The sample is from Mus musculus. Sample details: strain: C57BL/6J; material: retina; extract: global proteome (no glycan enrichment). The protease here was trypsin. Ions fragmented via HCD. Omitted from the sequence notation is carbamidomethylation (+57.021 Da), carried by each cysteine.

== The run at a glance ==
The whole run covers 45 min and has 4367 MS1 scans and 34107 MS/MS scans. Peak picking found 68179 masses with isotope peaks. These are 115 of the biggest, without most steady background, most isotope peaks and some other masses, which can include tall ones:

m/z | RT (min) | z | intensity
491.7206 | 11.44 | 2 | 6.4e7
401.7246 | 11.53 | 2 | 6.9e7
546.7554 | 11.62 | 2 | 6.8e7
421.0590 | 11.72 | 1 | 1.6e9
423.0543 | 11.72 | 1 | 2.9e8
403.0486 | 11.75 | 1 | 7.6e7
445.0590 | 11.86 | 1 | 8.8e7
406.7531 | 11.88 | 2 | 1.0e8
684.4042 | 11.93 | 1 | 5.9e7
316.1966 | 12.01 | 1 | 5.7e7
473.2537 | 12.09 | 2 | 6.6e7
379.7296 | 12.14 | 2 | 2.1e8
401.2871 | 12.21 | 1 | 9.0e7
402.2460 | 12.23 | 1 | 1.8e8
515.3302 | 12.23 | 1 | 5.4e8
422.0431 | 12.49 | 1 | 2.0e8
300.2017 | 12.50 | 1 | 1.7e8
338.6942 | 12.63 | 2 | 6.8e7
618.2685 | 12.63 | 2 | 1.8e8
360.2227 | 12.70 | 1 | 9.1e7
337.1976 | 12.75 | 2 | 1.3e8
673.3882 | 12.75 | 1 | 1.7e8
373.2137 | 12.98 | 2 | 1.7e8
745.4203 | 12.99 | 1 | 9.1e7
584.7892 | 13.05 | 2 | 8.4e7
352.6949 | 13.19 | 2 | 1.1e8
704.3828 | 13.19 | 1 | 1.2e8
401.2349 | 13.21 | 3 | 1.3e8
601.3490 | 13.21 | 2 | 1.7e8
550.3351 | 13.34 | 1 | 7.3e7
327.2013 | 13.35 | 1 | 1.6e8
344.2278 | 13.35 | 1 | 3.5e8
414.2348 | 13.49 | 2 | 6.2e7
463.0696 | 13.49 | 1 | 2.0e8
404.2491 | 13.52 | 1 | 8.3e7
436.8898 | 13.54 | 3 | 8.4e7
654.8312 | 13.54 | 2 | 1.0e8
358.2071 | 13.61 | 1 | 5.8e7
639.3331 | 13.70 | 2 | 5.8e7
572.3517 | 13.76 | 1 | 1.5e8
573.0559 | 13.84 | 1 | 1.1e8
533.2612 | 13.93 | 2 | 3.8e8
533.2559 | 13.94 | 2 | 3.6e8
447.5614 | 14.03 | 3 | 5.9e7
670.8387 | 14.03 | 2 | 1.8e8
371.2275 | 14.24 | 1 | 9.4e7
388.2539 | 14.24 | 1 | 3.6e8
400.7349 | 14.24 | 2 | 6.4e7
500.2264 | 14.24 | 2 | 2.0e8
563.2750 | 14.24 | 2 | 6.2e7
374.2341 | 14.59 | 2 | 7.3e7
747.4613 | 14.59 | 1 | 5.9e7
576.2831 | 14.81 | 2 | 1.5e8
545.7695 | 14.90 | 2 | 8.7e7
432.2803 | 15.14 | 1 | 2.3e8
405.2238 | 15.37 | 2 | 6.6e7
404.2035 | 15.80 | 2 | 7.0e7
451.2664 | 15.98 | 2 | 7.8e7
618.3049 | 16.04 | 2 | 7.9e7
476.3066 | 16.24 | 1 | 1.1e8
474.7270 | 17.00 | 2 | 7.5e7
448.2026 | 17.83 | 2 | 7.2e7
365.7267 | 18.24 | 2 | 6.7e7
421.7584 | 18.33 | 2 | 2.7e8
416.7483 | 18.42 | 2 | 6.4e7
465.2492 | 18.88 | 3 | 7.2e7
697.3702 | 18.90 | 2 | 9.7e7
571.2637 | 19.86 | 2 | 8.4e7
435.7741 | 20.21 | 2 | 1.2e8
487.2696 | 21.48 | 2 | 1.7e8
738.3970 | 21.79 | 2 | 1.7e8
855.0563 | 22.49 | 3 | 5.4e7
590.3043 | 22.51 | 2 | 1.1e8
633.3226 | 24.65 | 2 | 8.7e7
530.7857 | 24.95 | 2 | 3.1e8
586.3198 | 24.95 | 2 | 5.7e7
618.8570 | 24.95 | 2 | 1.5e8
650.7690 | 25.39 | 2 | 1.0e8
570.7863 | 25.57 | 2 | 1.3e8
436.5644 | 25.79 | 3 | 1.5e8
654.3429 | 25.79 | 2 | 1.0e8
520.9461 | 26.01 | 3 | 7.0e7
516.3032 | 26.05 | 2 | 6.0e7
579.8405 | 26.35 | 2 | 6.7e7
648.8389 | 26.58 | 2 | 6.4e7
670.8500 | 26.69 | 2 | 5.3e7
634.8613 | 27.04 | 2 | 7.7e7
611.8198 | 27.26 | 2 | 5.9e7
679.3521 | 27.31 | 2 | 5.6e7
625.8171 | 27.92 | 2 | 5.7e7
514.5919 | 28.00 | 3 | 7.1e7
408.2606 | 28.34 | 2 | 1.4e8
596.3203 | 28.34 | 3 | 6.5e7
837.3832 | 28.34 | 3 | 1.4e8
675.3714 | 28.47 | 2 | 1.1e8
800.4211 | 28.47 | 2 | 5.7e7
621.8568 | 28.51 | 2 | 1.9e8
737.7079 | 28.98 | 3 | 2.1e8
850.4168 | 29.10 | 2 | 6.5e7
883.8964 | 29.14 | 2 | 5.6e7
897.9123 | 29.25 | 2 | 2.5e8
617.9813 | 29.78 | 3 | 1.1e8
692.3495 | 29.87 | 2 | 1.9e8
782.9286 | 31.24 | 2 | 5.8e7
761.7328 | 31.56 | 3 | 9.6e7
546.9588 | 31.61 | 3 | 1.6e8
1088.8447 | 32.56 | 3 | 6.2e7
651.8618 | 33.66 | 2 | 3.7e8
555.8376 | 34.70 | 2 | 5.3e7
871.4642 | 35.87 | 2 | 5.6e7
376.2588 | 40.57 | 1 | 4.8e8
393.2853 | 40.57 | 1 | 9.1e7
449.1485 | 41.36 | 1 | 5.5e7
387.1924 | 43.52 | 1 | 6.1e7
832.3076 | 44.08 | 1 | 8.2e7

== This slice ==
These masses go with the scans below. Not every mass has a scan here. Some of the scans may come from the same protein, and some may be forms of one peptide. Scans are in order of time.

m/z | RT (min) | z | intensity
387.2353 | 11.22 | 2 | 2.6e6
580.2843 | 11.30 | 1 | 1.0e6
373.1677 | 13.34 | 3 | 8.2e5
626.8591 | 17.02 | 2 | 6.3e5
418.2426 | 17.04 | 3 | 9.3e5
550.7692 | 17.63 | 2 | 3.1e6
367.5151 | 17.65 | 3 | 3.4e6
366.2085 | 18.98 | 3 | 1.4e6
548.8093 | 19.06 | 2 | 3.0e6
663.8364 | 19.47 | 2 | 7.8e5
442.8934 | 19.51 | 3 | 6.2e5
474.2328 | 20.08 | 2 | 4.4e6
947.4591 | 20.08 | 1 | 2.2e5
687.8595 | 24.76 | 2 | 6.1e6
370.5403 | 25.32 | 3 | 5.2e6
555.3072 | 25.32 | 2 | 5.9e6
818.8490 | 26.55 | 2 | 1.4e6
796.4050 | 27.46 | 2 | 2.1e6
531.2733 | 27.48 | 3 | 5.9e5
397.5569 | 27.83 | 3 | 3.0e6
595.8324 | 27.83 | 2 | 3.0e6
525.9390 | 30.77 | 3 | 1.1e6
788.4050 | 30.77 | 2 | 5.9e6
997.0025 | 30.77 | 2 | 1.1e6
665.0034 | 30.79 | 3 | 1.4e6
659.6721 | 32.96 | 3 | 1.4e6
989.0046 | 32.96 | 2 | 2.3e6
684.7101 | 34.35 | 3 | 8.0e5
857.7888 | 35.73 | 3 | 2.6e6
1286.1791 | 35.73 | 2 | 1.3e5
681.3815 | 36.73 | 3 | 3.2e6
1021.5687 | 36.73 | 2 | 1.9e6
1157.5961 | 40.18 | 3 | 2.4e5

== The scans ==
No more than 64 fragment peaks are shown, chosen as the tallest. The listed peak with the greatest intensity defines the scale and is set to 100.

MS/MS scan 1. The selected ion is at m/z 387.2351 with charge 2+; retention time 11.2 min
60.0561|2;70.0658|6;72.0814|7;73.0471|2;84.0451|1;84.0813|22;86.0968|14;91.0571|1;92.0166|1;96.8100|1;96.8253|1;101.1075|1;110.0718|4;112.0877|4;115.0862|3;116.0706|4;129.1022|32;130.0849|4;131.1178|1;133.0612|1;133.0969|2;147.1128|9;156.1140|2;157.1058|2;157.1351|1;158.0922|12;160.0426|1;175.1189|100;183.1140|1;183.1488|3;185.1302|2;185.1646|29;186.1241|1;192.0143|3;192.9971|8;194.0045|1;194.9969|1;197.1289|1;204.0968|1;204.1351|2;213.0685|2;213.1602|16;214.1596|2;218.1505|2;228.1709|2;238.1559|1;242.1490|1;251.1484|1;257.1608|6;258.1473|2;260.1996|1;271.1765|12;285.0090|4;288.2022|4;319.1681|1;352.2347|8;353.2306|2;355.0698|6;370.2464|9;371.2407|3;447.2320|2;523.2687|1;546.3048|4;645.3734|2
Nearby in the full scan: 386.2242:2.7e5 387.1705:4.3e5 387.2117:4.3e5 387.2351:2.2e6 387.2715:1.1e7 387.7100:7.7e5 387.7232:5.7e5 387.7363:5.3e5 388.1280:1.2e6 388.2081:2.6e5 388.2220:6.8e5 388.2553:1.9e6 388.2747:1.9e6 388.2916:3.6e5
Annotation: [(72.08, "imm V"), (84.05, "imm Q-NH3"), (84.08, "imm K-NH3"), (101.11, "a1"), (112.09, "imm R-NH3"), (158.09, "y1-NH3"), (175.12, "y1"), (228.17, "b2"), (319.17, "y3"), (447.23, "y4"), (546.30, "y5"), (645.37, "y6")]
Interpretation: KVVQGSR (confidence 0.95)
Protein: Retinal guanylyl cyclase 1 (Gucy2e, P52785)

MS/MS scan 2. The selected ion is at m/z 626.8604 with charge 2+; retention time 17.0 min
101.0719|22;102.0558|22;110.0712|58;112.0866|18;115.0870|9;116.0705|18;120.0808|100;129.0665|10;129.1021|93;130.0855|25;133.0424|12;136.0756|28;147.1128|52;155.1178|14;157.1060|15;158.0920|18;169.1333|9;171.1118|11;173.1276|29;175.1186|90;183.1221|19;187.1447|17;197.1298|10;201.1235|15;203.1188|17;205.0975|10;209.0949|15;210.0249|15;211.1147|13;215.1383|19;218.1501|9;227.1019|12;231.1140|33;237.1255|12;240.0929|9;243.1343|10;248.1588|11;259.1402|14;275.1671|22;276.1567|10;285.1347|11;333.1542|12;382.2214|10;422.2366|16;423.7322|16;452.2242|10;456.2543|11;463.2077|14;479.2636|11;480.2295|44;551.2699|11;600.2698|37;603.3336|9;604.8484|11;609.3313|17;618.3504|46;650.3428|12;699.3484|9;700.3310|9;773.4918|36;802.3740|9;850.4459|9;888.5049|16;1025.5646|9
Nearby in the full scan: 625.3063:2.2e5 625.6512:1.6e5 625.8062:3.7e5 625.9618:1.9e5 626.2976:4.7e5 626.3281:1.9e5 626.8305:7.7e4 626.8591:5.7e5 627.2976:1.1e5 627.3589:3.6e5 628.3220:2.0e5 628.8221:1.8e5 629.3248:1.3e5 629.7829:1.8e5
Annotation: [(110.07, "imm H"), (112.09, "imm R-NH3"), (158.09, "y1-NH3"), (175.12, "y1"), (211.11, "b2-NH3"), (259.14, "y2-NH3"), (382.22, "b7++"), (423.73, "b8-H2O++"), (463.21, "b4-NH3"), (480.23, "b4"), (551.27, "b5"), (618.35, "p-NH3++"), (650.34, "b6"), (773.49, "y7"), (888.50, "y8"), (1025.56, "y9")]
Interpretation: RAHDAVLTLTR (confidence 0.99)
Protein: Retinal guanylyl cyclase 1 (Gucy2e, P52785)

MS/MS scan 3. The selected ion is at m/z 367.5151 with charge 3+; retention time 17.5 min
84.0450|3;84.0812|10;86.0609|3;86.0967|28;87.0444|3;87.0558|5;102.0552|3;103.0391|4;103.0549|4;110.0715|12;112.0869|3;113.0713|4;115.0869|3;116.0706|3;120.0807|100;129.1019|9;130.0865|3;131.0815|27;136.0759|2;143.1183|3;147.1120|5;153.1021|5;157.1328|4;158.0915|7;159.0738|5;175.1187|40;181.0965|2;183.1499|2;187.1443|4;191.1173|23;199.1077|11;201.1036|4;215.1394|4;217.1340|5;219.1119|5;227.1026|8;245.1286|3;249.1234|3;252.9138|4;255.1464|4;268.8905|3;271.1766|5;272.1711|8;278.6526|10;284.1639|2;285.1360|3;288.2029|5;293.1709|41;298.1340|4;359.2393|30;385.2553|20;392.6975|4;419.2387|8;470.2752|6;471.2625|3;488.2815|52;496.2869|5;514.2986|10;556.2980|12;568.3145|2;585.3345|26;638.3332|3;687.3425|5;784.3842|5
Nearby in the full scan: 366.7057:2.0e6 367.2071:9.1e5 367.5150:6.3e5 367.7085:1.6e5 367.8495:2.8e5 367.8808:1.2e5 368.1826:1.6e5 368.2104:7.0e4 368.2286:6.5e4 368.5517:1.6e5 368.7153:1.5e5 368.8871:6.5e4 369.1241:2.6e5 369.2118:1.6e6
Annotation: [(110.07, "imm H"), (112.09, "imm R-NH3"), (120.08, "imm F"), (131.08, "a2"), (158.09, "y1-NH3"), (159.07, "b2"), (175.12, "y1"), (255.15, "y2-NH3"), (272.17, "y2"), (278.65, "y4++"), (392.70, "y6++"), (419.24, "y3"), (556.30, "y4"), (687.34, "y5"), (784.38, "y6")]
Interpretation: SAGTPMHFPR (confidence 0.99)
Protein: Retinal guanylyl cyclase 1 (Gucy2e, P52785)

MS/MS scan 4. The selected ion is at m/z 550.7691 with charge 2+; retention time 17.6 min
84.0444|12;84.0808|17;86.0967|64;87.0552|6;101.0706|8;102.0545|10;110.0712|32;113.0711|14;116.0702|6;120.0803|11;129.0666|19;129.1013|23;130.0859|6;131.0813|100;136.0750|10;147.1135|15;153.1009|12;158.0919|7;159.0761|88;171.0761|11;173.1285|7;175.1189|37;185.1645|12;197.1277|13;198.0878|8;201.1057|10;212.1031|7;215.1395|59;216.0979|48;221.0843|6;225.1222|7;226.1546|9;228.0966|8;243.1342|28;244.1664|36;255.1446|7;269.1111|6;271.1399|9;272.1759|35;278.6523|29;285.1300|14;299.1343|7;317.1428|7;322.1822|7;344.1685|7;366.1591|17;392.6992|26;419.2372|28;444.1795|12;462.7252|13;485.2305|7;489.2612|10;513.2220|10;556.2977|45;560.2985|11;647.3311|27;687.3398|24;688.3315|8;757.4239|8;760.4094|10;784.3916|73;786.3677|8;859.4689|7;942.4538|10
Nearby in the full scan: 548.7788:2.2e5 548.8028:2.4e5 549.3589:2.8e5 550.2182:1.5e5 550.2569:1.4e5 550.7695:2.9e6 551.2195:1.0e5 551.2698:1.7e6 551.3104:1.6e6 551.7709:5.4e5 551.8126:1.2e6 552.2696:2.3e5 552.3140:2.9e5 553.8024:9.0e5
Same neutral mass as scan 3, in a different charge state and at about the same time. Recurring here: that scan's b2, y1, y2, y3, y4, y5, y6 and y6++.
Annotation: [(101.07, "internal AG-CO"), (110.07, "imm H"), (120.08, "imm F"), (129.07, "internal AG"), (131.08, "a2"), (158.09, "y1-NH3"), (159.08, "b2"), (175.12, "y1"), (198.09, "b3-H2O"), (216.10, "b3"), (255.14, "y2-NH3"), (272.18, "y2"), (299.13, "b4-H2O"), (317.14, "b4"), (344.17, "y5++"), (366.16, "internal PMH"), (392.70, "y6++"), (419.24, "y3"), (462.73, "y8-H2O++"), (556.30, "y4"), (687.34, "y5"), (784.39, "y6"), (942.45, "y8")]
Interpretation: SAGTPMHFPR (confidence 0.99)
Protein: Retinal guanylyl cyclase 1 (Gucy2e, P52785)

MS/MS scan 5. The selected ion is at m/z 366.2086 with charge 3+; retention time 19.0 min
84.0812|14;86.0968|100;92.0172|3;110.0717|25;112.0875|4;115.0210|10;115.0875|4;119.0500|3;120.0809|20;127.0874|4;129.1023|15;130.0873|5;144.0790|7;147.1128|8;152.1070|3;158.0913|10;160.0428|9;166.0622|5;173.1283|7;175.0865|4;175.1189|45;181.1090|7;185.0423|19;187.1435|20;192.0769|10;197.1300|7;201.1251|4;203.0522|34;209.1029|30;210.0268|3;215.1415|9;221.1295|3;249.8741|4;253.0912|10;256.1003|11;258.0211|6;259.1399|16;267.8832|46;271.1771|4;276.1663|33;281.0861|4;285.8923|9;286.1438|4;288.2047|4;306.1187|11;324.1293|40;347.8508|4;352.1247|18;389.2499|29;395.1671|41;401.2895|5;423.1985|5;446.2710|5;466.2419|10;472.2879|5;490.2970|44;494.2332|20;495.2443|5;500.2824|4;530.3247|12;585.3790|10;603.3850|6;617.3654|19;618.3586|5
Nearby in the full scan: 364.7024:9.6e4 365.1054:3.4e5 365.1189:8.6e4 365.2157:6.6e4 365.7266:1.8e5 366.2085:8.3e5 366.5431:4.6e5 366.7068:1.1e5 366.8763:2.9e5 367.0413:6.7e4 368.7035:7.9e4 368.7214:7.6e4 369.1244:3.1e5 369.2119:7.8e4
Against scan 2, the neutral mass is about 156.10 Da lighter. The peaks in common include scan 2's y1. Shifted by that mass: that scan's b4 to 324.13 (b3 here), b5 to 395.17 (b4 here), b6 to 494.23 (b5 here).
Annotation: [(86.10, "imm L/I"), (110.07, "imm H"), (112.09, "imm R-NH3"), (158.09, "y1-NH3"), (175.12, "y1"), (181.11, "a2"), (209.10, "b2"), (253.09, "internal HD"), (259.14, "y2-NH3"), (276.17, "y2"), (306.12, "b3-H2O"), (324.13, "b3"), (389.25, "y3"), (395.17, "b4"), (423.20, "internal HDAV"), (466.24, "a5"), (472.29, "y4-H2O"), (490.30, "y4"), (494.23, "b5"), (603.39, "y5")]
Interpretation: AHDAVLTLTR (confidence 0.99)
Protein: Retinal guanylyl cyclase 1 (Gucy2e, P52785)

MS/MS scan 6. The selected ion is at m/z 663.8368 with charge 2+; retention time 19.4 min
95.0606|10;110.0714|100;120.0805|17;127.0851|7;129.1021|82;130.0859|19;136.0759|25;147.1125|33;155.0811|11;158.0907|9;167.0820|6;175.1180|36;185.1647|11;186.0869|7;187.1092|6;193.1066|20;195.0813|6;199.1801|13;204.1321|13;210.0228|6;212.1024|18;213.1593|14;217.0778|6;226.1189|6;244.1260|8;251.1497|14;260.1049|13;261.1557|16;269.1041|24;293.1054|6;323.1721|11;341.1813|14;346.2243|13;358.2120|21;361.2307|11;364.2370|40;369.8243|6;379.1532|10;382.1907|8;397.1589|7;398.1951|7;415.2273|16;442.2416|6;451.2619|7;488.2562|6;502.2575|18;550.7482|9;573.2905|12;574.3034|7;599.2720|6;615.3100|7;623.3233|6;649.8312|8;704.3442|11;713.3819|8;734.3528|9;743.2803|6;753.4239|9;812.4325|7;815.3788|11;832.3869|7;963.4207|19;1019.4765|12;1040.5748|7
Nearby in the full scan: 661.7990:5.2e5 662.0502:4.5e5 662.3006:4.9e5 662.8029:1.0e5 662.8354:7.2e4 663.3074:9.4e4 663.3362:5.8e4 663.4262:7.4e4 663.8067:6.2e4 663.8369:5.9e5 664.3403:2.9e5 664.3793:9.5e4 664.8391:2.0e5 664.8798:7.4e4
Annotation: [(110.07, "imm H"), (127.09, "internal GP-CO"), (129.10, "y1-H2O"), (130.09, "y1-NH3"), (147.11, "y1"), (155.08, "internal GP"), (199.18, "a2"), (212.10, "internal PN"), (244.13, "y2-NH3"), (251.15, "internal LH"), (260.10, "internal MQ"), (261.16, "y2"), (269.10, "internal HM"), (341.18, "y3-NH3"), (346.22, "b3-H2O"), (358.21, "y3"), (364.24, "b3"), (382.19, "internal LHM"), (398.20, "y4-NH3"), (415.23, "y4"), (502.26, "y5"), (550.75, "y10++"), (573.29, "y6"), (623.32, "b5"), (704.34, "y7"), (815.38, "y8-NH3"), (832.39, "y8"), (963.42, "y9")]
Interpretation: LLHMQMASGPNK (confidence 0.99)
Protein: Retinal guanylyl cyclase 1 (Gucy2e, P52785)

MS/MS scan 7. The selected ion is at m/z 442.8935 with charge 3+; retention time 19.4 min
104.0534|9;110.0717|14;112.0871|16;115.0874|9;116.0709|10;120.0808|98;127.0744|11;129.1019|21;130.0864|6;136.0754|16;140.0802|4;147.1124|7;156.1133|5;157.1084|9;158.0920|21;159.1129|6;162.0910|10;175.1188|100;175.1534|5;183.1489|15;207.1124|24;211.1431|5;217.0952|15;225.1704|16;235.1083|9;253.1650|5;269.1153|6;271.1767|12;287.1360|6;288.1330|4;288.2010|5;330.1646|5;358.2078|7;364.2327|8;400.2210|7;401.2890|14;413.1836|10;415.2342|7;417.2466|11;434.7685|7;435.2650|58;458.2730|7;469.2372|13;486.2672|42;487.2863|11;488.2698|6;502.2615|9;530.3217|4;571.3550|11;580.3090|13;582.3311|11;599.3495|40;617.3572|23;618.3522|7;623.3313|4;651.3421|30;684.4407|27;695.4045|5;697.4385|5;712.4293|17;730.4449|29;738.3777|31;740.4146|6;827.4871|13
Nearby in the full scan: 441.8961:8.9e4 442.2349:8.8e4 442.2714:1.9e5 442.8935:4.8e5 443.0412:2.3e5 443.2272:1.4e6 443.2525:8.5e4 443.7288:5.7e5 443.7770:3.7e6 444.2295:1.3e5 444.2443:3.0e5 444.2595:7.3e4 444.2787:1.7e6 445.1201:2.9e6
The same neutral mass as scan 6, in a different charge state and at about the same time. The peaks in common include that scan's b3, b5, y1, y3 and y5.
Annotation: [(104.05, "imm M"), (110.07, "imm H"), (129.10, "y1-H2O"), (130.09, "y1-NH3"), (147.11, "y1"), (358.21, "y3"), (364.23, "b3"), (502.26, "y5"), (623.33, "b5")]
Interpretation: LLHMQMASGPNK (confidence 0.90)
Protein: Retinal guanylyl cyclase 1 (Gucy2e, P52785)
Another precursor seems to contribute: FSAYLER (2+), giving y1 175.12, b2 235.11, y3 417.25, y4 580.31, y5 651.34, y6 738.38

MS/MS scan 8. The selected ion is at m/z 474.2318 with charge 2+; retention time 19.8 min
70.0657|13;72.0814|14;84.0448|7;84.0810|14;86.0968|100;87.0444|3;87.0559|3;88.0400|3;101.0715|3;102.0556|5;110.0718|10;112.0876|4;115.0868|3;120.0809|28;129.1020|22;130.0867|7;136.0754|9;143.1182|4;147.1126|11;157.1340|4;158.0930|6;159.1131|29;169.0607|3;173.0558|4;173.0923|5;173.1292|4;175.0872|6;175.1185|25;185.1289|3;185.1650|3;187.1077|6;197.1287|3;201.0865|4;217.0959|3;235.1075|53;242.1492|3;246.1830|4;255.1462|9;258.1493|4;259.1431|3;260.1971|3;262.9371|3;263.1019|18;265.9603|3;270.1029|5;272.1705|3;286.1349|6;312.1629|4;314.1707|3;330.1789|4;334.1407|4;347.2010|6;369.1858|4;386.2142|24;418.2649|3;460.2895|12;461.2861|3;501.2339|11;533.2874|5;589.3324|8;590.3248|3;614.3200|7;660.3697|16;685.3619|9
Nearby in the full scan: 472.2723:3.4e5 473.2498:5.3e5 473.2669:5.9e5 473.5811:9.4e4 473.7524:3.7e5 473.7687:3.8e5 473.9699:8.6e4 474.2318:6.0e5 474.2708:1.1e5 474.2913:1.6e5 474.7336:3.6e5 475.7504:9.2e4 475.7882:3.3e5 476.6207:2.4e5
Annotation: [(70.07, "imm P"), (86.10, "imm L/I"), (88.04, "a1"), (112.09, "imm R-NH3"), (120.08, "imm F"), (157.13, "internal AL-CO"), (158.09, "y1-NH3"), (173.06, "internal DG"), (175.12, "y1"), (185.13, "internal AL"), (235.11, "a2"), (255.15, "y2-NH3"), (263.10, "b2"), (272.17, "y2"), (312.16, "y3-NH3"), (334.14, "b3"), (369.19, "y4-NH3"), (386.21, "y4"), (501.23, "y5"), (614.32, "y6"), (685.36, "y7")]
Interpretation: DFALDGGPR (confidence 0.99)
Protein: Retinal guanylyl cyclase 1 (Gucy2e, P52785)

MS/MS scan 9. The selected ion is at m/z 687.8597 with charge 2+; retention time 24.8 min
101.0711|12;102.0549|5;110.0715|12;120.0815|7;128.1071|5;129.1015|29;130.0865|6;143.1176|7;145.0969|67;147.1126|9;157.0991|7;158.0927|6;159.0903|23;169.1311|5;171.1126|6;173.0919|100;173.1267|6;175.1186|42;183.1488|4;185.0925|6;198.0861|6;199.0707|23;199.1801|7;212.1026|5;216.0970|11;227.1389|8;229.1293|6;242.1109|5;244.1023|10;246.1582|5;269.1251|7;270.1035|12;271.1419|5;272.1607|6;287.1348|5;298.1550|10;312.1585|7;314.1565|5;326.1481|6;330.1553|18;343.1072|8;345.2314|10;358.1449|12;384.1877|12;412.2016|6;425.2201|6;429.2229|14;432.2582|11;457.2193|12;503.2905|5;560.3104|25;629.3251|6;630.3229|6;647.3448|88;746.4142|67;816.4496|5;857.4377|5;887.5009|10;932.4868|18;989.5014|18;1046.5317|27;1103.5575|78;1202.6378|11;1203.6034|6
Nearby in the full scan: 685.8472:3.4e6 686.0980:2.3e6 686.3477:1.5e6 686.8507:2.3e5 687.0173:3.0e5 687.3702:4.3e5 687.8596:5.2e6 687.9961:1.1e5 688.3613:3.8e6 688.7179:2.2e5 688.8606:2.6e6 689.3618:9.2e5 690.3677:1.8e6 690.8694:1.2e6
Annotation: [(143.12, "internal AV-CO"), (145.10, "a2"), (158.09, "y1-NH3"), (159.09, "imm W"), (171.11, "internal AV"), (173.09, "b2"), (175.12, "y1"), (198.09, "internal SGA-H2O"), (216.10, "internal SGA"), (229.13, "y2-NH3"), (246.16, "y2"), (271.14, "internal VGGG"), (272.16, "b3"), (425.22, "b6-H2O"), (432.26, "y4"), (503.29, "y5"), (560.31, "y6"), (629.33, "y7-H2O"), (630.32, "y7-NH3"), (647.34, "y7"), (746.41, "y8"), (932.49, "y9"), (989.50, "y10"), (1046.53, "y11"), (1103.56, "y12"), (1202.64, "y13")]
Interpretation: TAVGGGWVSGASVAR (confidence 0.99)
Protein: Retinal guanylyl cyclase 1 (Gucy2e, P52785)

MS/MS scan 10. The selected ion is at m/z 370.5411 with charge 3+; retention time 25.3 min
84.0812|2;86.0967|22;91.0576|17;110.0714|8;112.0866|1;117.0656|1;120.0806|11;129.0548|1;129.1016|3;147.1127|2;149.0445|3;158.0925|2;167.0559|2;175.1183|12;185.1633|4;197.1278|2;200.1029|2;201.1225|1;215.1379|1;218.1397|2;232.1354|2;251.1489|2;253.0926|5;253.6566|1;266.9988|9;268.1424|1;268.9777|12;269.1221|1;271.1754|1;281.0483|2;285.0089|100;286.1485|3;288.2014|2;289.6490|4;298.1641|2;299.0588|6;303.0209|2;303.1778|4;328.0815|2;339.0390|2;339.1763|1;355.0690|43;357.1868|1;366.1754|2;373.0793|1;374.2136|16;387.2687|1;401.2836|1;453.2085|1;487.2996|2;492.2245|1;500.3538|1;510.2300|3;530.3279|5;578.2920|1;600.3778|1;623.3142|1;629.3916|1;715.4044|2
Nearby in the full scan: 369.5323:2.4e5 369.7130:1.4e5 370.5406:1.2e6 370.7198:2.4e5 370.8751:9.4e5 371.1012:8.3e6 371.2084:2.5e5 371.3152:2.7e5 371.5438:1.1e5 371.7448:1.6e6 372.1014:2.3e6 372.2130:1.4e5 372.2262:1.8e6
Annotation: [(86.10, "imm L/I"), (110.07, "imm H"), (112.09, "imm R-NH3"), (117.07, "a2"), (158.09, "y1-NH3"), (175.12, "y1"), (286.15, "y2-NH3"), (303.18, "y2"), (357.19, "y3-NH3"), (366.18, "internal LHD"), (374.21, "y3"), (453.21, "internal SLHD"), (487.30, "y4"), (492.22, "b5-H2O"), (510.23, "b5"), (600.38, "y5"), (623.31, "b6"), (715.40, "y6")]
Interpretation: GSLHDLLAQR (confidence 0.99)
Protein: Retinal guanylyl cyclase 1 (Gucy2e, P52785)

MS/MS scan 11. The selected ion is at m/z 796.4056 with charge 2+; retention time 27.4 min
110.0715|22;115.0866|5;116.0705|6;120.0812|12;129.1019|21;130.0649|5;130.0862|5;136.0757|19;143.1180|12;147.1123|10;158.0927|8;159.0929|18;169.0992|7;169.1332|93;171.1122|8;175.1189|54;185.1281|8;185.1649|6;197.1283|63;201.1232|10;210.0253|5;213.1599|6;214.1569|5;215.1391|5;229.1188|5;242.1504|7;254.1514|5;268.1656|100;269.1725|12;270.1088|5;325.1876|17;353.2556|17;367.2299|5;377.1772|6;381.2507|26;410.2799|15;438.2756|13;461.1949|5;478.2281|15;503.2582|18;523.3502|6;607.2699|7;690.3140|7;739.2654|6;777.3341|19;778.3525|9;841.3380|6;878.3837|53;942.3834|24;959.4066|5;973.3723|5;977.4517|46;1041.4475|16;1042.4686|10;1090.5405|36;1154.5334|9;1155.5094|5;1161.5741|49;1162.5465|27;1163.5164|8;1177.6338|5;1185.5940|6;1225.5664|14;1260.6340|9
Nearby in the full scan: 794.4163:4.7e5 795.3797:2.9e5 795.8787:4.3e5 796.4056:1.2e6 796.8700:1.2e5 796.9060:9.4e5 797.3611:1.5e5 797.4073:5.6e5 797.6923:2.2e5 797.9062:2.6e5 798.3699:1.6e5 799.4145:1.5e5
Annotation: [(143.12, "a2"), (158.09, "y1-NH3"), (171.11, "b2"), (175.12, "y1"), (268.17, "b3"), (367.23, "b4"), (377.18, "y3"), (381.25, "internal LPVA"), (438.28, "b5"), (461.19, "y4-NH3"), (478.23, "y4"), (607.27, "y5"), (777.33, "y7-CH4SO"), (841.34, "y7"), (878.38, "y8-CH4SO"), (942.38, "y8"), (977.45, "y9-CH4SO"), (1041.45, "y9"), (1090.54, "y10-CH4SO"), (1154.53, "y10"), (1161.57, "y11-CH4SO"), (1225.57, "y11"), (1260.63, "y12-CH4SO")]
Interpretation: GLPVALVTSM(+15.99)ETSDR (confidence 0.99)
Protein: Retinal guanylyl cyclase 1 (Gucy2e, P52785)

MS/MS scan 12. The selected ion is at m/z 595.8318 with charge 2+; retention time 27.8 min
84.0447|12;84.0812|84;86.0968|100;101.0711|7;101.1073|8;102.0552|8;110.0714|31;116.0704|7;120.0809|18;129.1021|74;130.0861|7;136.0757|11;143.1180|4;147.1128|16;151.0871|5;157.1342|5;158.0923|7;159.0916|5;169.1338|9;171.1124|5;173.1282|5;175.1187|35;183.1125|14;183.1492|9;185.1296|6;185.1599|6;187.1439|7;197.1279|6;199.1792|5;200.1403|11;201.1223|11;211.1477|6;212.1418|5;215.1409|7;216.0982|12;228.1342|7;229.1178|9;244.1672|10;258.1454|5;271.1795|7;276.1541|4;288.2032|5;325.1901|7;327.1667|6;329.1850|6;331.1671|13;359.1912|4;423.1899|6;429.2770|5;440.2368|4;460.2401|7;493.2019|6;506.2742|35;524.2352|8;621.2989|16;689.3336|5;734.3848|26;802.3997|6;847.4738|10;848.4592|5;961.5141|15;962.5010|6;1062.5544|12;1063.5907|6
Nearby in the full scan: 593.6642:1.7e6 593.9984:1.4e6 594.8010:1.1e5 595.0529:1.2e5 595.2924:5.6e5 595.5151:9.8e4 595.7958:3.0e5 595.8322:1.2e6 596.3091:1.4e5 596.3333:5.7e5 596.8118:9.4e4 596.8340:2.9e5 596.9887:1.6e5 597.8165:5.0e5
Annotation: [(84.08, "imm K-NH3"), (86.10, "imm L/I"), (101.11, "a1"), (158.09, "y1-NH3"), (175.12, "y1"), (212.14, "b2-H2O"), (271.18, "y2-NH3"), (288.20, "y2"), (327.17, "b3-NH3"), (506.27, "y4"), (621.30, "y5"), (734.38, "y6"), (847.47, "y7"), (961.51, "y8"), (1062.55, "y9")]
Interpretation: KTNIIDSMLR (confidence 0.99)
Protein: Retinal guanylyl cyclase 1 (Gucy2e, P52785) (or a close relative)

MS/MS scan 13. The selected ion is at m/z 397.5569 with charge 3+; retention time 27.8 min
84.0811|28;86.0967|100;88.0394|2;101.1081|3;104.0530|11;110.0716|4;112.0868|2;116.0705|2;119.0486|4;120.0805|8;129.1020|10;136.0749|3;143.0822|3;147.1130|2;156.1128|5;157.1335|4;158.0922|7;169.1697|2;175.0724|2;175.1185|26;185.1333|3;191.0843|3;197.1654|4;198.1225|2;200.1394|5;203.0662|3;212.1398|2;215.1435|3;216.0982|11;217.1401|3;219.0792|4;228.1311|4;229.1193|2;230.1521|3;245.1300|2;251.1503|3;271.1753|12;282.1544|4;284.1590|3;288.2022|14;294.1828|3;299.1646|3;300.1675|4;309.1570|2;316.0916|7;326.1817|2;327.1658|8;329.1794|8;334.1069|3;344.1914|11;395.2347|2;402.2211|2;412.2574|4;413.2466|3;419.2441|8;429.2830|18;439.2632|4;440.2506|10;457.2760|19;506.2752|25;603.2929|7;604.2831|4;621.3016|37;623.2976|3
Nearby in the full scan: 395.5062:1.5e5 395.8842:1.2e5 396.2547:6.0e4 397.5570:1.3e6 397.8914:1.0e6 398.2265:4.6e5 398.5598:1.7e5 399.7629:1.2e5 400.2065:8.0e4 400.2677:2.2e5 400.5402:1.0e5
Same neutral mass as scan 12, in a different charge state and at about the same time. Shared peaks include scan 12's y1, y2, y4 and y5.
Annotation: [(84.08, "imm K-NH3"), (86.10, "imm L/I"), (88.04, "imm D"), (101.11, "a1"), (104.05, "imm M"), (112.09, "imm R-NH3"), (158.09, "y1-NH3"), (175.07, "internal DS-CO"), (175.12, "y1"), (191.08, "internal SM-CO"), (203.07, "internal DS"), (212.14, "b2-H2O"), (216.10, "internal TN"), (219.08, "internal SM"), (229.12, "internal ID"), (230.15, "b2"), (245.13, "y4-NH3++"), (271.18, "y2-NH3"), (288.20, "y2"), (326.18, "b3-H2O"), (327.17, "b3-NH3"), (329.18, "internal TNI"), (334.11, "internal DSM"), (344.19, "b3"), (419.24, "y3"), (429.28, "a4"), (439.26, "b4-H2O"), (440.25, "b4-NH3"), (457.28, "b4"), (506.28, "y4"), (603.29, "y5-H2O"), (621.30, "y5")]
Interpretation: KTNIIDSMLR (confidence 0.99)
Protein: Retinal guanylyl cyclase 1 (Gucy2e, P52785) (or a close relative)

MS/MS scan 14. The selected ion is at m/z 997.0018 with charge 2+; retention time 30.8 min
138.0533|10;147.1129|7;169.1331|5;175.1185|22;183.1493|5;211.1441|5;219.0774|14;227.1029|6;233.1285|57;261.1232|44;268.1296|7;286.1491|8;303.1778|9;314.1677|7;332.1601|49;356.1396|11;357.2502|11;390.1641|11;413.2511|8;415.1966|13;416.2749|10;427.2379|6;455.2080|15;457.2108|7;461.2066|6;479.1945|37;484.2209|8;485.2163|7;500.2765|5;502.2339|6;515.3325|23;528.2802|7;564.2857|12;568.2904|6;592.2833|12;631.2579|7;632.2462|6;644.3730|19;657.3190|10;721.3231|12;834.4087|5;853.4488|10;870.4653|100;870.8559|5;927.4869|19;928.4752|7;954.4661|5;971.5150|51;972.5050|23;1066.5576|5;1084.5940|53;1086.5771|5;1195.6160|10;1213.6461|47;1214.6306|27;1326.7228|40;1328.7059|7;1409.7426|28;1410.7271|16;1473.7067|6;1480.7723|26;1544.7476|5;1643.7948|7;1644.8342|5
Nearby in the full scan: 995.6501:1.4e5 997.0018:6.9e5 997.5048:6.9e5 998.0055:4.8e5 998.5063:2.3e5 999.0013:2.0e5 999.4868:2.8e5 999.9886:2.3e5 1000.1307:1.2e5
Annotation: [(175.12, "y1"), (268.13, "b3-H2O"), (286.15, "y2-NH3"), (303.18, "y2"), (332.16, "internal PYA"), (461.21, "internal AM(+15.99)LE"), (479.19, "internal PYAM(+15.99)"), (502.23, "b5-H2O"), (515.33, "y4"), (592.28, "internal PYAM(+15.99)L"), (644.37, "y5"), (721.32, "internal PYAM(+15.99)LE"), (853.45, "y7-NH3"), (870.47, "y7"), (971.52, "y8"), (1084.59, "y9"), (1195.62, "y10-H2O"), (1213.65, "y10"), (1326.72, "y11")]
Interpretation: STPYAM(+15.99)LELTPEEVIQR (confidence 0.99)
Protein: Retinal guanylyl cyclase 1 (Gucy2e, P52785)

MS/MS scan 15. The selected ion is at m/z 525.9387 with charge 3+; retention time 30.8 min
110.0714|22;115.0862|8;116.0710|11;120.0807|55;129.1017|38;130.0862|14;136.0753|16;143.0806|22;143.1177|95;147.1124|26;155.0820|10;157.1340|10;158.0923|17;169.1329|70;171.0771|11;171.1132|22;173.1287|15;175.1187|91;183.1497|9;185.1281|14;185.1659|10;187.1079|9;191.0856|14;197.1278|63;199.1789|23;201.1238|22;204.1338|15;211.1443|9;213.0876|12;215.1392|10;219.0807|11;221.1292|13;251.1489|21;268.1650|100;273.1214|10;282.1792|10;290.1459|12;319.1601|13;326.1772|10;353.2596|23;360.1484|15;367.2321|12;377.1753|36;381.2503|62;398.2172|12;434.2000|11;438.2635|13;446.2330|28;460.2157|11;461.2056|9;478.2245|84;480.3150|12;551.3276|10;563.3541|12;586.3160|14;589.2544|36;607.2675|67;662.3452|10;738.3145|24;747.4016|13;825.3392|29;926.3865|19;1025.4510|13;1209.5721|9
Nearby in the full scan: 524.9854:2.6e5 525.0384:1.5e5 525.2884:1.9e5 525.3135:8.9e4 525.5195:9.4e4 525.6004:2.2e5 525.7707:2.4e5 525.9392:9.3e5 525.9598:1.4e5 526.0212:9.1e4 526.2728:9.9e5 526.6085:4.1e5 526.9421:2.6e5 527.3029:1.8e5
Compared with scan 11, the neutral mass is about 16.00 Da lighter. Shared peaks include scan 11's b2, b3, b4, y1, y3, y4 and y5. Shifted by that mass: that scan's y7 to 825.34, y8 to 926.39, y9 to 1025.45, y11 to 1209.57.
Annotation: [(143.12, "a2"), (157.13, "internal AL-CO"), (158.09, "y1-NH3"), (169.13, "internal PV-CO"), (171.11, "b2"), (173.13, "internal VT-CO"), (175.12, "y1"), (183.15, "internal LP-CO"), (185.13, "internal AL"), (191.09, "internal SM-CO"), (197.13, "internal PV"), (201.12, "internal VT"), (211.14, "internal LP"), (219.08, "internal SM"), (268.17, "b3"), (273.12, "y2-NH3"), (290.15, "y2"), (360.15, "y3-NH3"), (367.23, "b4"), (377.18, "y3"), (381.25, "internal LPVA"), (438.26, "b5"), (460.22, "y4-H2O"), (461.21, "y4-NH3"), (478.22, "y4"), (480.32, "internal PVALV"), (589.25, "y5-H2O"), (607.27, "y5"), (738.31, "y6"), (825.34, "y7"), (926.39, "y8"), (1025.45, "y9"), (1209.57, "y11")]
Interpretation: GLPVALVTSMETSDR (confidence 0.99)
Protein: Retinal guanylyl cyclase 1 (Gucy2e, P52785)

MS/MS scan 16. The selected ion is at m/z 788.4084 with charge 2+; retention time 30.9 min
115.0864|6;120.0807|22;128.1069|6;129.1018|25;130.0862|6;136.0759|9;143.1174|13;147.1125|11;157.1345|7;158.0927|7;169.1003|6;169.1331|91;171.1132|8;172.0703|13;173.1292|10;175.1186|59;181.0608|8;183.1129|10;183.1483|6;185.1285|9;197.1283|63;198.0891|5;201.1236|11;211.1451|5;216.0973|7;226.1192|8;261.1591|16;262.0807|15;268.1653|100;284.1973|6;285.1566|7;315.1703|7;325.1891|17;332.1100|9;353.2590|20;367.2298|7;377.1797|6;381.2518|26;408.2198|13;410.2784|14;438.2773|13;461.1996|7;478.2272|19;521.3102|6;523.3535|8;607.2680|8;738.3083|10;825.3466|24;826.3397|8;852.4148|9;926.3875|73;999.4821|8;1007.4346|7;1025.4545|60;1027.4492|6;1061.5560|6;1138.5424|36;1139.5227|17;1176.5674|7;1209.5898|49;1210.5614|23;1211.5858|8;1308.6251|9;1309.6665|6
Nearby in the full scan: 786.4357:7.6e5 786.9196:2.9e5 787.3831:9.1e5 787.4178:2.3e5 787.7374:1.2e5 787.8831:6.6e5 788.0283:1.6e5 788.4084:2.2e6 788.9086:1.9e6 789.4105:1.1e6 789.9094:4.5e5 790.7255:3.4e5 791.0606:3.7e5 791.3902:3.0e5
The same neutral mass as scan 15, at another charge and at about the same time. Shared peaks include scan 15's y3, y4, y5, y6, y7, y8, y9 and y11.
Annotation: [(143.12, "a2"), (157.13, "internal AL-CO"), (158.09, "y1-NH3"), (169.13, "internal PV-CO"), (171.11, "b2"), (173.13, "internal VT-CO"), (175.12, "y1"), (183.11, "internal VT-H2O"), (183.15, "internal LP-CO"), (185.13, "internal AL"), (197.13, "internal PV"), (201.12, "internal VT"), (211.15, "internal LP"), (268.17, "b3"), (284.20, "internal VAL"), (367.23, "b4"), (377.18, "y3"), (381.25, "internal LPVA"), (410.28, "a5"), (438.28, "b5"), (461.20, "y4-NH3"), (478.23, "y4"), (607.27, "y5"), (738.31, "y6"), (825.35, "y7"), (926.39, "y8"), (1007.43, "y9-H2O"), (1025.45, "y9"), (1138.54, "y10"), (1209.59, "y11"), (1308.63, "y12")]
Interpretation: GLPVALVTSMETSDR (confidence 0.99)
Protein: Retinal guanylyl cyclase 1 (Gucy2e, P52785)

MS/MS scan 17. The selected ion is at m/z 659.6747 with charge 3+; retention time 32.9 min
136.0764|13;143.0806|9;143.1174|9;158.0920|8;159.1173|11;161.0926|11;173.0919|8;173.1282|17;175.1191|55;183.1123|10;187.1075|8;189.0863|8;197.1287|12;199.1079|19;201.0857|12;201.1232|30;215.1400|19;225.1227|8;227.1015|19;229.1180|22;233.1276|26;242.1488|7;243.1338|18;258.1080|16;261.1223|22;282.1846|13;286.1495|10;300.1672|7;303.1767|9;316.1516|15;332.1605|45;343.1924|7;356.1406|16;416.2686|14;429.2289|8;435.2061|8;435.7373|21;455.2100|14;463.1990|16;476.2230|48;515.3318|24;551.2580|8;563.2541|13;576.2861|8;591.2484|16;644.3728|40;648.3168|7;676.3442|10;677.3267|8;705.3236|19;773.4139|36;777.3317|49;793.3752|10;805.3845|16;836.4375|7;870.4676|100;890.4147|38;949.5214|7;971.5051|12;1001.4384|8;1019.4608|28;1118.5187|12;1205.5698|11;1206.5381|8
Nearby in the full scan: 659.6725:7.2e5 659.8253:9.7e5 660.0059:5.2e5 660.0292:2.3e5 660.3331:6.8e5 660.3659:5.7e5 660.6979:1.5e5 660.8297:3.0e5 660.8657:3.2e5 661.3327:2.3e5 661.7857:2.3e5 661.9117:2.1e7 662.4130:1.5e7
Relative to scan 14, the neutral mass is about 15.99 Da lighter. Shared peaks include that scan's y1, y2, y4, y5, y7 and y8.
Annotation: [(136.08, "imm Y"), (158.09, "y1-NH3"), (161.09, "a2"), (175.12, "y1"), (189.09, "b2"), (286.15, "y2-NH3"), (303.18, "y2"), (332.16, "internal PYA"), (435.74, "y7++"), (455.21, "internal PEEV"), (463.20, "internal PYAM"), (515.33, "y4"), (576.29, "internal PYAML"), (644.37, "y5"), (705.32, "internal PYAMLE"), (773.41, "y6"), (870.47, "y7"), (971.51, "y8")]
Interpretation: STPYAMLELTPEEVIQR (confidence 0.99)
Protein: Retinal guanylyl cyclase 1 (Gucy2e, P52785)

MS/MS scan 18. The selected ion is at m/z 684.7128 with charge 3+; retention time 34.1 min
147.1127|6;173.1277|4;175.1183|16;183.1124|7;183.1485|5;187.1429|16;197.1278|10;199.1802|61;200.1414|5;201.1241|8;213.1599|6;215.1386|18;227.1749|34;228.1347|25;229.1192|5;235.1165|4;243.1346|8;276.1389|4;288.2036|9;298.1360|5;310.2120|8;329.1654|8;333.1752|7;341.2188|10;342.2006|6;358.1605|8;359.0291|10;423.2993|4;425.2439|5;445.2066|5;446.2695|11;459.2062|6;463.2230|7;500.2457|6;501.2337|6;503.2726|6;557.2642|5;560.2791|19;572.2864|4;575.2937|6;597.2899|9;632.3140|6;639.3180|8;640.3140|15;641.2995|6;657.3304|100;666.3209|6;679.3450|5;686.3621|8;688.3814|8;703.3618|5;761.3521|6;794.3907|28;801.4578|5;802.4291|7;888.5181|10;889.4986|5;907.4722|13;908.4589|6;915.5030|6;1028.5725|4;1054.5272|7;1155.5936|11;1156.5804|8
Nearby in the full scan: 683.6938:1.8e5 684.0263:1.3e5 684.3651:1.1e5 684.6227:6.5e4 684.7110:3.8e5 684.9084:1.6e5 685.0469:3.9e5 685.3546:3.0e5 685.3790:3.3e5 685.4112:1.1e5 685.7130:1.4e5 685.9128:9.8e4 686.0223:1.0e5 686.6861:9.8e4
Annotation: [(173.13, "internal VT-CO"), (175.12, "y1"), (183.11, "internal VT-H2O"), (187.14, "internal LT-CO"), (197.13, "internal LT-H2O"), (199.18, "a2"), (201.12, "internal VT"), (215.14, "internal LT"), (227.17, "b2"), (235.12, "internal HP"), (243.13, "internal LE"), (329.17, "y7++"), (358.16, "internal LED"), (423.30, "b4-H2O"), (445.21, "y5-H2O"), (459.21, "internal TLED"), (463.22, "y5"), (560.28, "y6"), (639.32, "y7-H2O"), (640.31, "y7-NH3"), (657.33, "y7"), (794.39, "y8"), (907.47, "y9"), (1054.53, "y10"), (1155.59, "y11")]
Interpretation: IILTLEDVTFLHPPGGSSR (confidence 0.90)
Protein: Retinal guanylyl cyclase 1 (Gucy2e, P52785)

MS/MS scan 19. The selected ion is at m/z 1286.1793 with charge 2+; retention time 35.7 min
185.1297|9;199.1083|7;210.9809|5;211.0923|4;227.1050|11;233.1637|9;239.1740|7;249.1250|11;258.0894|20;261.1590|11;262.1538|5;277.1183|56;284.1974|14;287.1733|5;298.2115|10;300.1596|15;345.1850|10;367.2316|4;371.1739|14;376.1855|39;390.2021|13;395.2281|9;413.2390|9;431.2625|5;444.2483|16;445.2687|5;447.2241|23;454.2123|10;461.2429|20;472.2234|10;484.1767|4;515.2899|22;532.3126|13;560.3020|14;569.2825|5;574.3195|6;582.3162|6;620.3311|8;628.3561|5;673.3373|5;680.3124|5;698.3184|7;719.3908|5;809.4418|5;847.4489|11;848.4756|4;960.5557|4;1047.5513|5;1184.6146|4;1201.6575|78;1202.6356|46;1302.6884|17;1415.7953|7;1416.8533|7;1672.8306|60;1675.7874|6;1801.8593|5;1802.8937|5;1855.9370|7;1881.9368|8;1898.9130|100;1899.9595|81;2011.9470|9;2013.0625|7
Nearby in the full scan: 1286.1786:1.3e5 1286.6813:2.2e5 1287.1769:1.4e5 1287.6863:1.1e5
Annotation: [(249.13, "a2"), (262.15, "y2"), (277.12, "b2"), (284.20, "internal VAL"), (298.21, "internal ALL"), (371.17, "internal PCL"), (376.19, "b3"), (413.24, "internal EVAL"), (447.22, "b4"), (472.22, "internal PCLT"), (515.29, "y5-H2O"), (532.31, "a5"), (560.30, "b5"), (620.33, "y6"), (698.32, "internal PEPCLT"), (719.39, "y7"), (847.45, "y9"), (960.56, "y10"), (1184.61, "y13-NH3"), (1201.66, "y13"), (1302.69, "y14"), (1415.80, "y15"), (1881.94, "y19-NH3")]
Interpretation: FEVALLPEPCLTPGSLGAVSSALSR (confidence 0.99)
Protein: Retinal guanylyl cyclase 1 (Gucy2e, P52785)

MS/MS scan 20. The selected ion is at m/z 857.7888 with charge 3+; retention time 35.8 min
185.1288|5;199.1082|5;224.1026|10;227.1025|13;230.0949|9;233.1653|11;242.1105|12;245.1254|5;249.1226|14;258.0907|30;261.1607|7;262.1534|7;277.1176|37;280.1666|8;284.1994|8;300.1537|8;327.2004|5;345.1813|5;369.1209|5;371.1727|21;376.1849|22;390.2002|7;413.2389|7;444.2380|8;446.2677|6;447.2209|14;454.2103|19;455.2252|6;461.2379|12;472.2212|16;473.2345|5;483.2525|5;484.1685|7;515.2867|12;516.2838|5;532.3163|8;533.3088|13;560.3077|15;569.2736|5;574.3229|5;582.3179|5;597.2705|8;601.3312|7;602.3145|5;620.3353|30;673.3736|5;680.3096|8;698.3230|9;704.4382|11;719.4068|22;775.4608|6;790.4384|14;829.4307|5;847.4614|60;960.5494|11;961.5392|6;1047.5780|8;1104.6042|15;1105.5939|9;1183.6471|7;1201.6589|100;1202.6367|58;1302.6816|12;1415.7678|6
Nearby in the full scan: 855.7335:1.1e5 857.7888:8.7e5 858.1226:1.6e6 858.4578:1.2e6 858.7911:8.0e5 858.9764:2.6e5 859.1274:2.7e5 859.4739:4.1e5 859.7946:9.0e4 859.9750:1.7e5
The same neutral mass as scan 19, in a different charge state and at about the same time. Shared peaks include that scan's y2, y6, y7, y9, y10, y13, y14 and y15.
Annotation: [(185.13, "internal AL"), (199.11, "internal TP"), (227.10, "internal PE"), (230.09, "internal PC-CO"), (245.13, "y2-NH3"), (249.12, "a2"), (258.09, "internal PC"), (262.15, "y2"), (277.12, "b2"), (300.15, "internal EVA"), (371.17, "internal PCL"), (376.18, "b3"), (413.24, "internal EVAL"), (446.27, "y4"), (447.22, "b4"), (472.22, "internal PCLT"), (483.25, "internal PGSLGA"), (515.29, "y5-H2O"), (516.28, "y5-NH3"), (532.32, "a5"), (533.31, "y5"), (560.31, "b5"), (569.27, "internal PCLTP"), (597.27, "internal PEPCL"), (601.33, "y13++"), (602.31, "y6-H2O"), (620.34, "y6"), (719.41, "y7"), (790.44, "y8"), (847.46, "y9"), (960.55, "y10"), (1047.58, "y11"), (1104.60, "y12"), (1183.65, "y13-H2O"), (1201.66, "y13"), (1302.68, "y14"), (1415.77, "y15")]
Interpretation: FEVALLPEPCLTPGSLGAVSSALSR (confidence 0.99)
Protein: Retinal guanylyl cyclase 1 (Gucy2e, P52785)

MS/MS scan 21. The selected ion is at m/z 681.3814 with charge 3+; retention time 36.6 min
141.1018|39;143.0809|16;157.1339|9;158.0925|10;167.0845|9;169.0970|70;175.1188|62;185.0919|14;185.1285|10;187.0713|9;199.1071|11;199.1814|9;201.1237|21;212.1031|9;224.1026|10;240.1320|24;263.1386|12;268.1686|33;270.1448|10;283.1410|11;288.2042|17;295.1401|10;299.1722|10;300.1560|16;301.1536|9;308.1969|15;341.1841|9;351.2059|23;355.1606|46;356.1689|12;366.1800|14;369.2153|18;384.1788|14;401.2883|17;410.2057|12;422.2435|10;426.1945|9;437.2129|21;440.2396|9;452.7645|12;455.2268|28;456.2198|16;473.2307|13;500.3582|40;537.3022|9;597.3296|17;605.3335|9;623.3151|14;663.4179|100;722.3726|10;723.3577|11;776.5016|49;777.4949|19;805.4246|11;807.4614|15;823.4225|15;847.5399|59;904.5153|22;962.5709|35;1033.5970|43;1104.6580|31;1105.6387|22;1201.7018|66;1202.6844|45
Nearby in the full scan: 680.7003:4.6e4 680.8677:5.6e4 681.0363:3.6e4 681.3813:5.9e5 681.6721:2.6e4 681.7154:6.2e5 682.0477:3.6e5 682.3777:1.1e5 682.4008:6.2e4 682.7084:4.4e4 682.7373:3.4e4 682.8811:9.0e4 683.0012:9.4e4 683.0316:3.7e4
Annotation: [(141.10, "internal AP-CO"), (143.08, "b2"), (157.13, "internal AL-CO"), (158.09, "y1-NH3"), (169.10, "internal AP"), (175.12, "y1"), (185.13, "internal AL"), (187.07, "internal AD"), (199.11, "internal TP"), (201.12, "internal VT"), (263.14, "internal YV"), (270.14, "internal TAP"), (283.14, "b4-H2O"), (288.20, "y2"), (300.16, "internal DAL"), (301.15, "b4"), (341.18, "internal TAPA"), (355.16, "internal PAAD"), (369.22, "internal PAVT"), (401.29, "y3"), (455.23, "b6-H2O"), (473.23, "b6"), (500.36, "y4"), (537.30, "internal PAVTPA"), (623.32, "b8-H2O"), (663.42, "y5"), (722.37, "b9-H2O"), (776.50, "y6"), (823.42, "b10-H2O"), (847.54, "y7"), (962.57, "y8"), (1033.60, "y9"), (1104.66, "y10"), (1201.70, "y11")]
Interpretation: AAGTTAPAVTPAADALYVLLR (confidence 0.99)
Protein: Retinal guanylyl cyclase 1 (Gucy2e, P52785)

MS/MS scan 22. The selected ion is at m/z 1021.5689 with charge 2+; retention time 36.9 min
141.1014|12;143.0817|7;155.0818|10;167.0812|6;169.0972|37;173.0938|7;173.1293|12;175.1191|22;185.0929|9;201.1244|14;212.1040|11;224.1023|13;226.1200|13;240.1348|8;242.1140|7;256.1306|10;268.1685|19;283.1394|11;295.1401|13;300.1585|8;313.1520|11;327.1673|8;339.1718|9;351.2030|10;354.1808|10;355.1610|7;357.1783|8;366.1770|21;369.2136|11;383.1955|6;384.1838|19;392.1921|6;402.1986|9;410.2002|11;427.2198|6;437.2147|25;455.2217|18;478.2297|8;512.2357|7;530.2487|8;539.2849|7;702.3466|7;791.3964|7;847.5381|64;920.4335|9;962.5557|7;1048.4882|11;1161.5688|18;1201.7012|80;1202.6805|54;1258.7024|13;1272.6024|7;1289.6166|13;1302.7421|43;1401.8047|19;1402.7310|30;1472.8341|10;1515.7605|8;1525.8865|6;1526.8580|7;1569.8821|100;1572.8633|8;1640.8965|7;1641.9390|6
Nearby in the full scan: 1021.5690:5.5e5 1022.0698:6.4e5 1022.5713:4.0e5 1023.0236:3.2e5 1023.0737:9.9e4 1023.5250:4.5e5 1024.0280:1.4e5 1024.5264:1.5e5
The same neutral mass as scan 21, in a different charge state and at about the same time. The peaks in common include that scan's b2, y1, y7, y8 and y11.
Annotation: [(141.10, "internal AP-CO"), (143.08, "b2"), (155.08, "internal TA-H2O"), (169.10, "internal AP"), (173.09, "internal TA"), (173.13, "internal VT-CO"), (175.12, "y1"), (201.12, "internal VT"), (240.13, "internal APA"), (283.14, "b4-H2O"), (355.16, "internal PAAD"), (369.21, "internal PAVT"), (384.18, "b5-H2O"), (402.20, "b5"), (455.22, "b6-H2O"), (539.28, "internal PAADAL"), (847.54, "y7"), (962.56, "y8"), (1201.70, "y11"), (1302.74, "y12"), (1401.80, "y13"), (1472.83, "y14"), (1569.88, "y15")]
Interpretation: AAGTTAPAVTPAADALYVLLR (confidence 0.99)
Protein: Retinal guanylyl cyclase 1 (Gucy2e, P52785)

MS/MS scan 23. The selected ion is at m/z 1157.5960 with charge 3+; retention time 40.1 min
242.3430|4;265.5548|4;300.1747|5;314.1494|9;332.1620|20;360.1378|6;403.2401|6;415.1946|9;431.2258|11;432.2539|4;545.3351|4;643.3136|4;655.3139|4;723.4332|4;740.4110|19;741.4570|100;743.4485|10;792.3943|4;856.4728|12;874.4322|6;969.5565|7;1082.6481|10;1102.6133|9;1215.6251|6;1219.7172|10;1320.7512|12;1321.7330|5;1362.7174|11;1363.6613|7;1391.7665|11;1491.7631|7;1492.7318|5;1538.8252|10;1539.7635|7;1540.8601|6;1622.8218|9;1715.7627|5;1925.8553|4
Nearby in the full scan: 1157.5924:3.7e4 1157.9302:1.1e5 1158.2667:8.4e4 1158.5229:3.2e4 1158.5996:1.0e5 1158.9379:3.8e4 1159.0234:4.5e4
Annotation: [(360.14, "b3"), (431.23, "internal PSFV"), (432.25, "y4"), (545.34, "y5"), (741.46, "y7"), (856.47, "y8"), (969.56, "y9"), (1082.65, "y10"), (1219.72, "y11"), (1320.75, "y12"), (1539.76, "b29-H2O++")]
Interpretation: TEEPSFVLLDTDASGEQLFATHLLDPVLGSLR (confidence 0.90)
Protein: Retinal guanylyl cyclase 1 (Gucy2e, P52785)

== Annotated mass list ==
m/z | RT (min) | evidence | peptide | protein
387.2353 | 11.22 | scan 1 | KVVQGSR | Gucy2e
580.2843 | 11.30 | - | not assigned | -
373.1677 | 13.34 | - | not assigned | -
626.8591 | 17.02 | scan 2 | RAHDAVLTLTR | Gucy2e
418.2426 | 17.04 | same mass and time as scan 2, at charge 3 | RAHDAVLTLTR | Gucy2e
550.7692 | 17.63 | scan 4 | SAGTPMHFPR | Gucy2e
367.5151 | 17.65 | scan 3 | SAGTPMHFPR | Gucy2e
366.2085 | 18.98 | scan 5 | AHDAVLTLTR | Gucy2e
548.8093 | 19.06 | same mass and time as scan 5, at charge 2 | AHDAVLTLTR | Gucy2e
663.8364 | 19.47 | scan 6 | LLHMQMASGPNK | Gucy2e
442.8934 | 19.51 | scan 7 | LLHMQMASGPNK | Gucy2e
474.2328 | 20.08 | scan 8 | DFALDGGPR | Gucy2e
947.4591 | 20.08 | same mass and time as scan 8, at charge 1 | DFALDGGPR | Gucy2e
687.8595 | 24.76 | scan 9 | TAVGGGWVSGASVAR | Gucy2e
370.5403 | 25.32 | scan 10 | GSLHDLLAQR | Gucy2e
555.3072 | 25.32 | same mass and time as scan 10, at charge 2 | GSLHDLLAQR | Gucy2e
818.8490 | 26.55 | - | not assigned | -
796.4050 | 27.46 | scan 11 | GLPVALVTSM(+15.99)ETSDR | Gucy2e
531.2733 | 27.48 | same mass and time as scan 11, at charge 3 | GLPVALVTSM(+15.99)ETSDR | Gucy2e
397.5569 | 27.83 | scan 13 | KTNIIDSMLR | Gucy2e (or a close relative)
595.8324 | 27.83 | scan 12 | KTNIIDSMLR | Gucy2e (or a close relative)
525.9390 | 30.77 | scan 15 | GLPVALVTSMETSDR | Gucy2e
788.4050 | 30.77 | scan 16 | GLPVALVTSMETSDR | Gucy2e
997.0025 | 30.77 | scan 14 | STPYAM(+15.99)LELTPEEVIQR | Gucy2e
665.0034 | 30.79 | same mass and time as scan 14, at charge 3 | STPYAM(+15.99)LELTPEEVIQR | Gucy2e
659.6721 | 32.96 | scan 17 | STPYAMLELTPEEVIQR | Gucy2e
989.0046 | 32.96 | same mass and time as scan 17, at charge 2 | STPYAMLELTPEEVIQR | Gucy2e
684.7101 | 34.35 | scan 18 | IILTLEDVTFLHPPGGSSR | Gucy2e
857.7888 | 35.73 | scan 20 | FEVALLPEPCLTPGSLGAVSSALSR | Gucy2e
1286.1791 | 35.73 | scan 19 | FEVALLPEPCLTPGSLGAVSSALSR | Gucy2e
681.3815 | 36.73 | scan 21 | AAGTTAPAVTPAADALYVLLR | Gucy2e
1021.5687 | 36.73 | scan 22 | AAGTTAPAVTPAADALYVLLR | Gucy2e
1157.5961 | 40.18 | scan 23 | TEEPSFVLLDTDASGEQLFATHLLDPVLGSLR | Gucy2e

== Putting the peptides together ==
- Scans 1, 2, 3, 4, 5, 6, 7, 8, 9, 10, 11, 12, 13, 14, 15, 16, 17, 18, 19, 20, 21, 22 and 23: 15 peptides of Retinal guanylyl cyclase 1 (Gucy2e, P52785). These scans cover residues 90-123, 160-180, 212-226, 306-316, 369-383, 400-441, 494-531, 628-637, 746-762 and 816-825 of its 1108 residues. 1 of the peptides could also come from a close relative.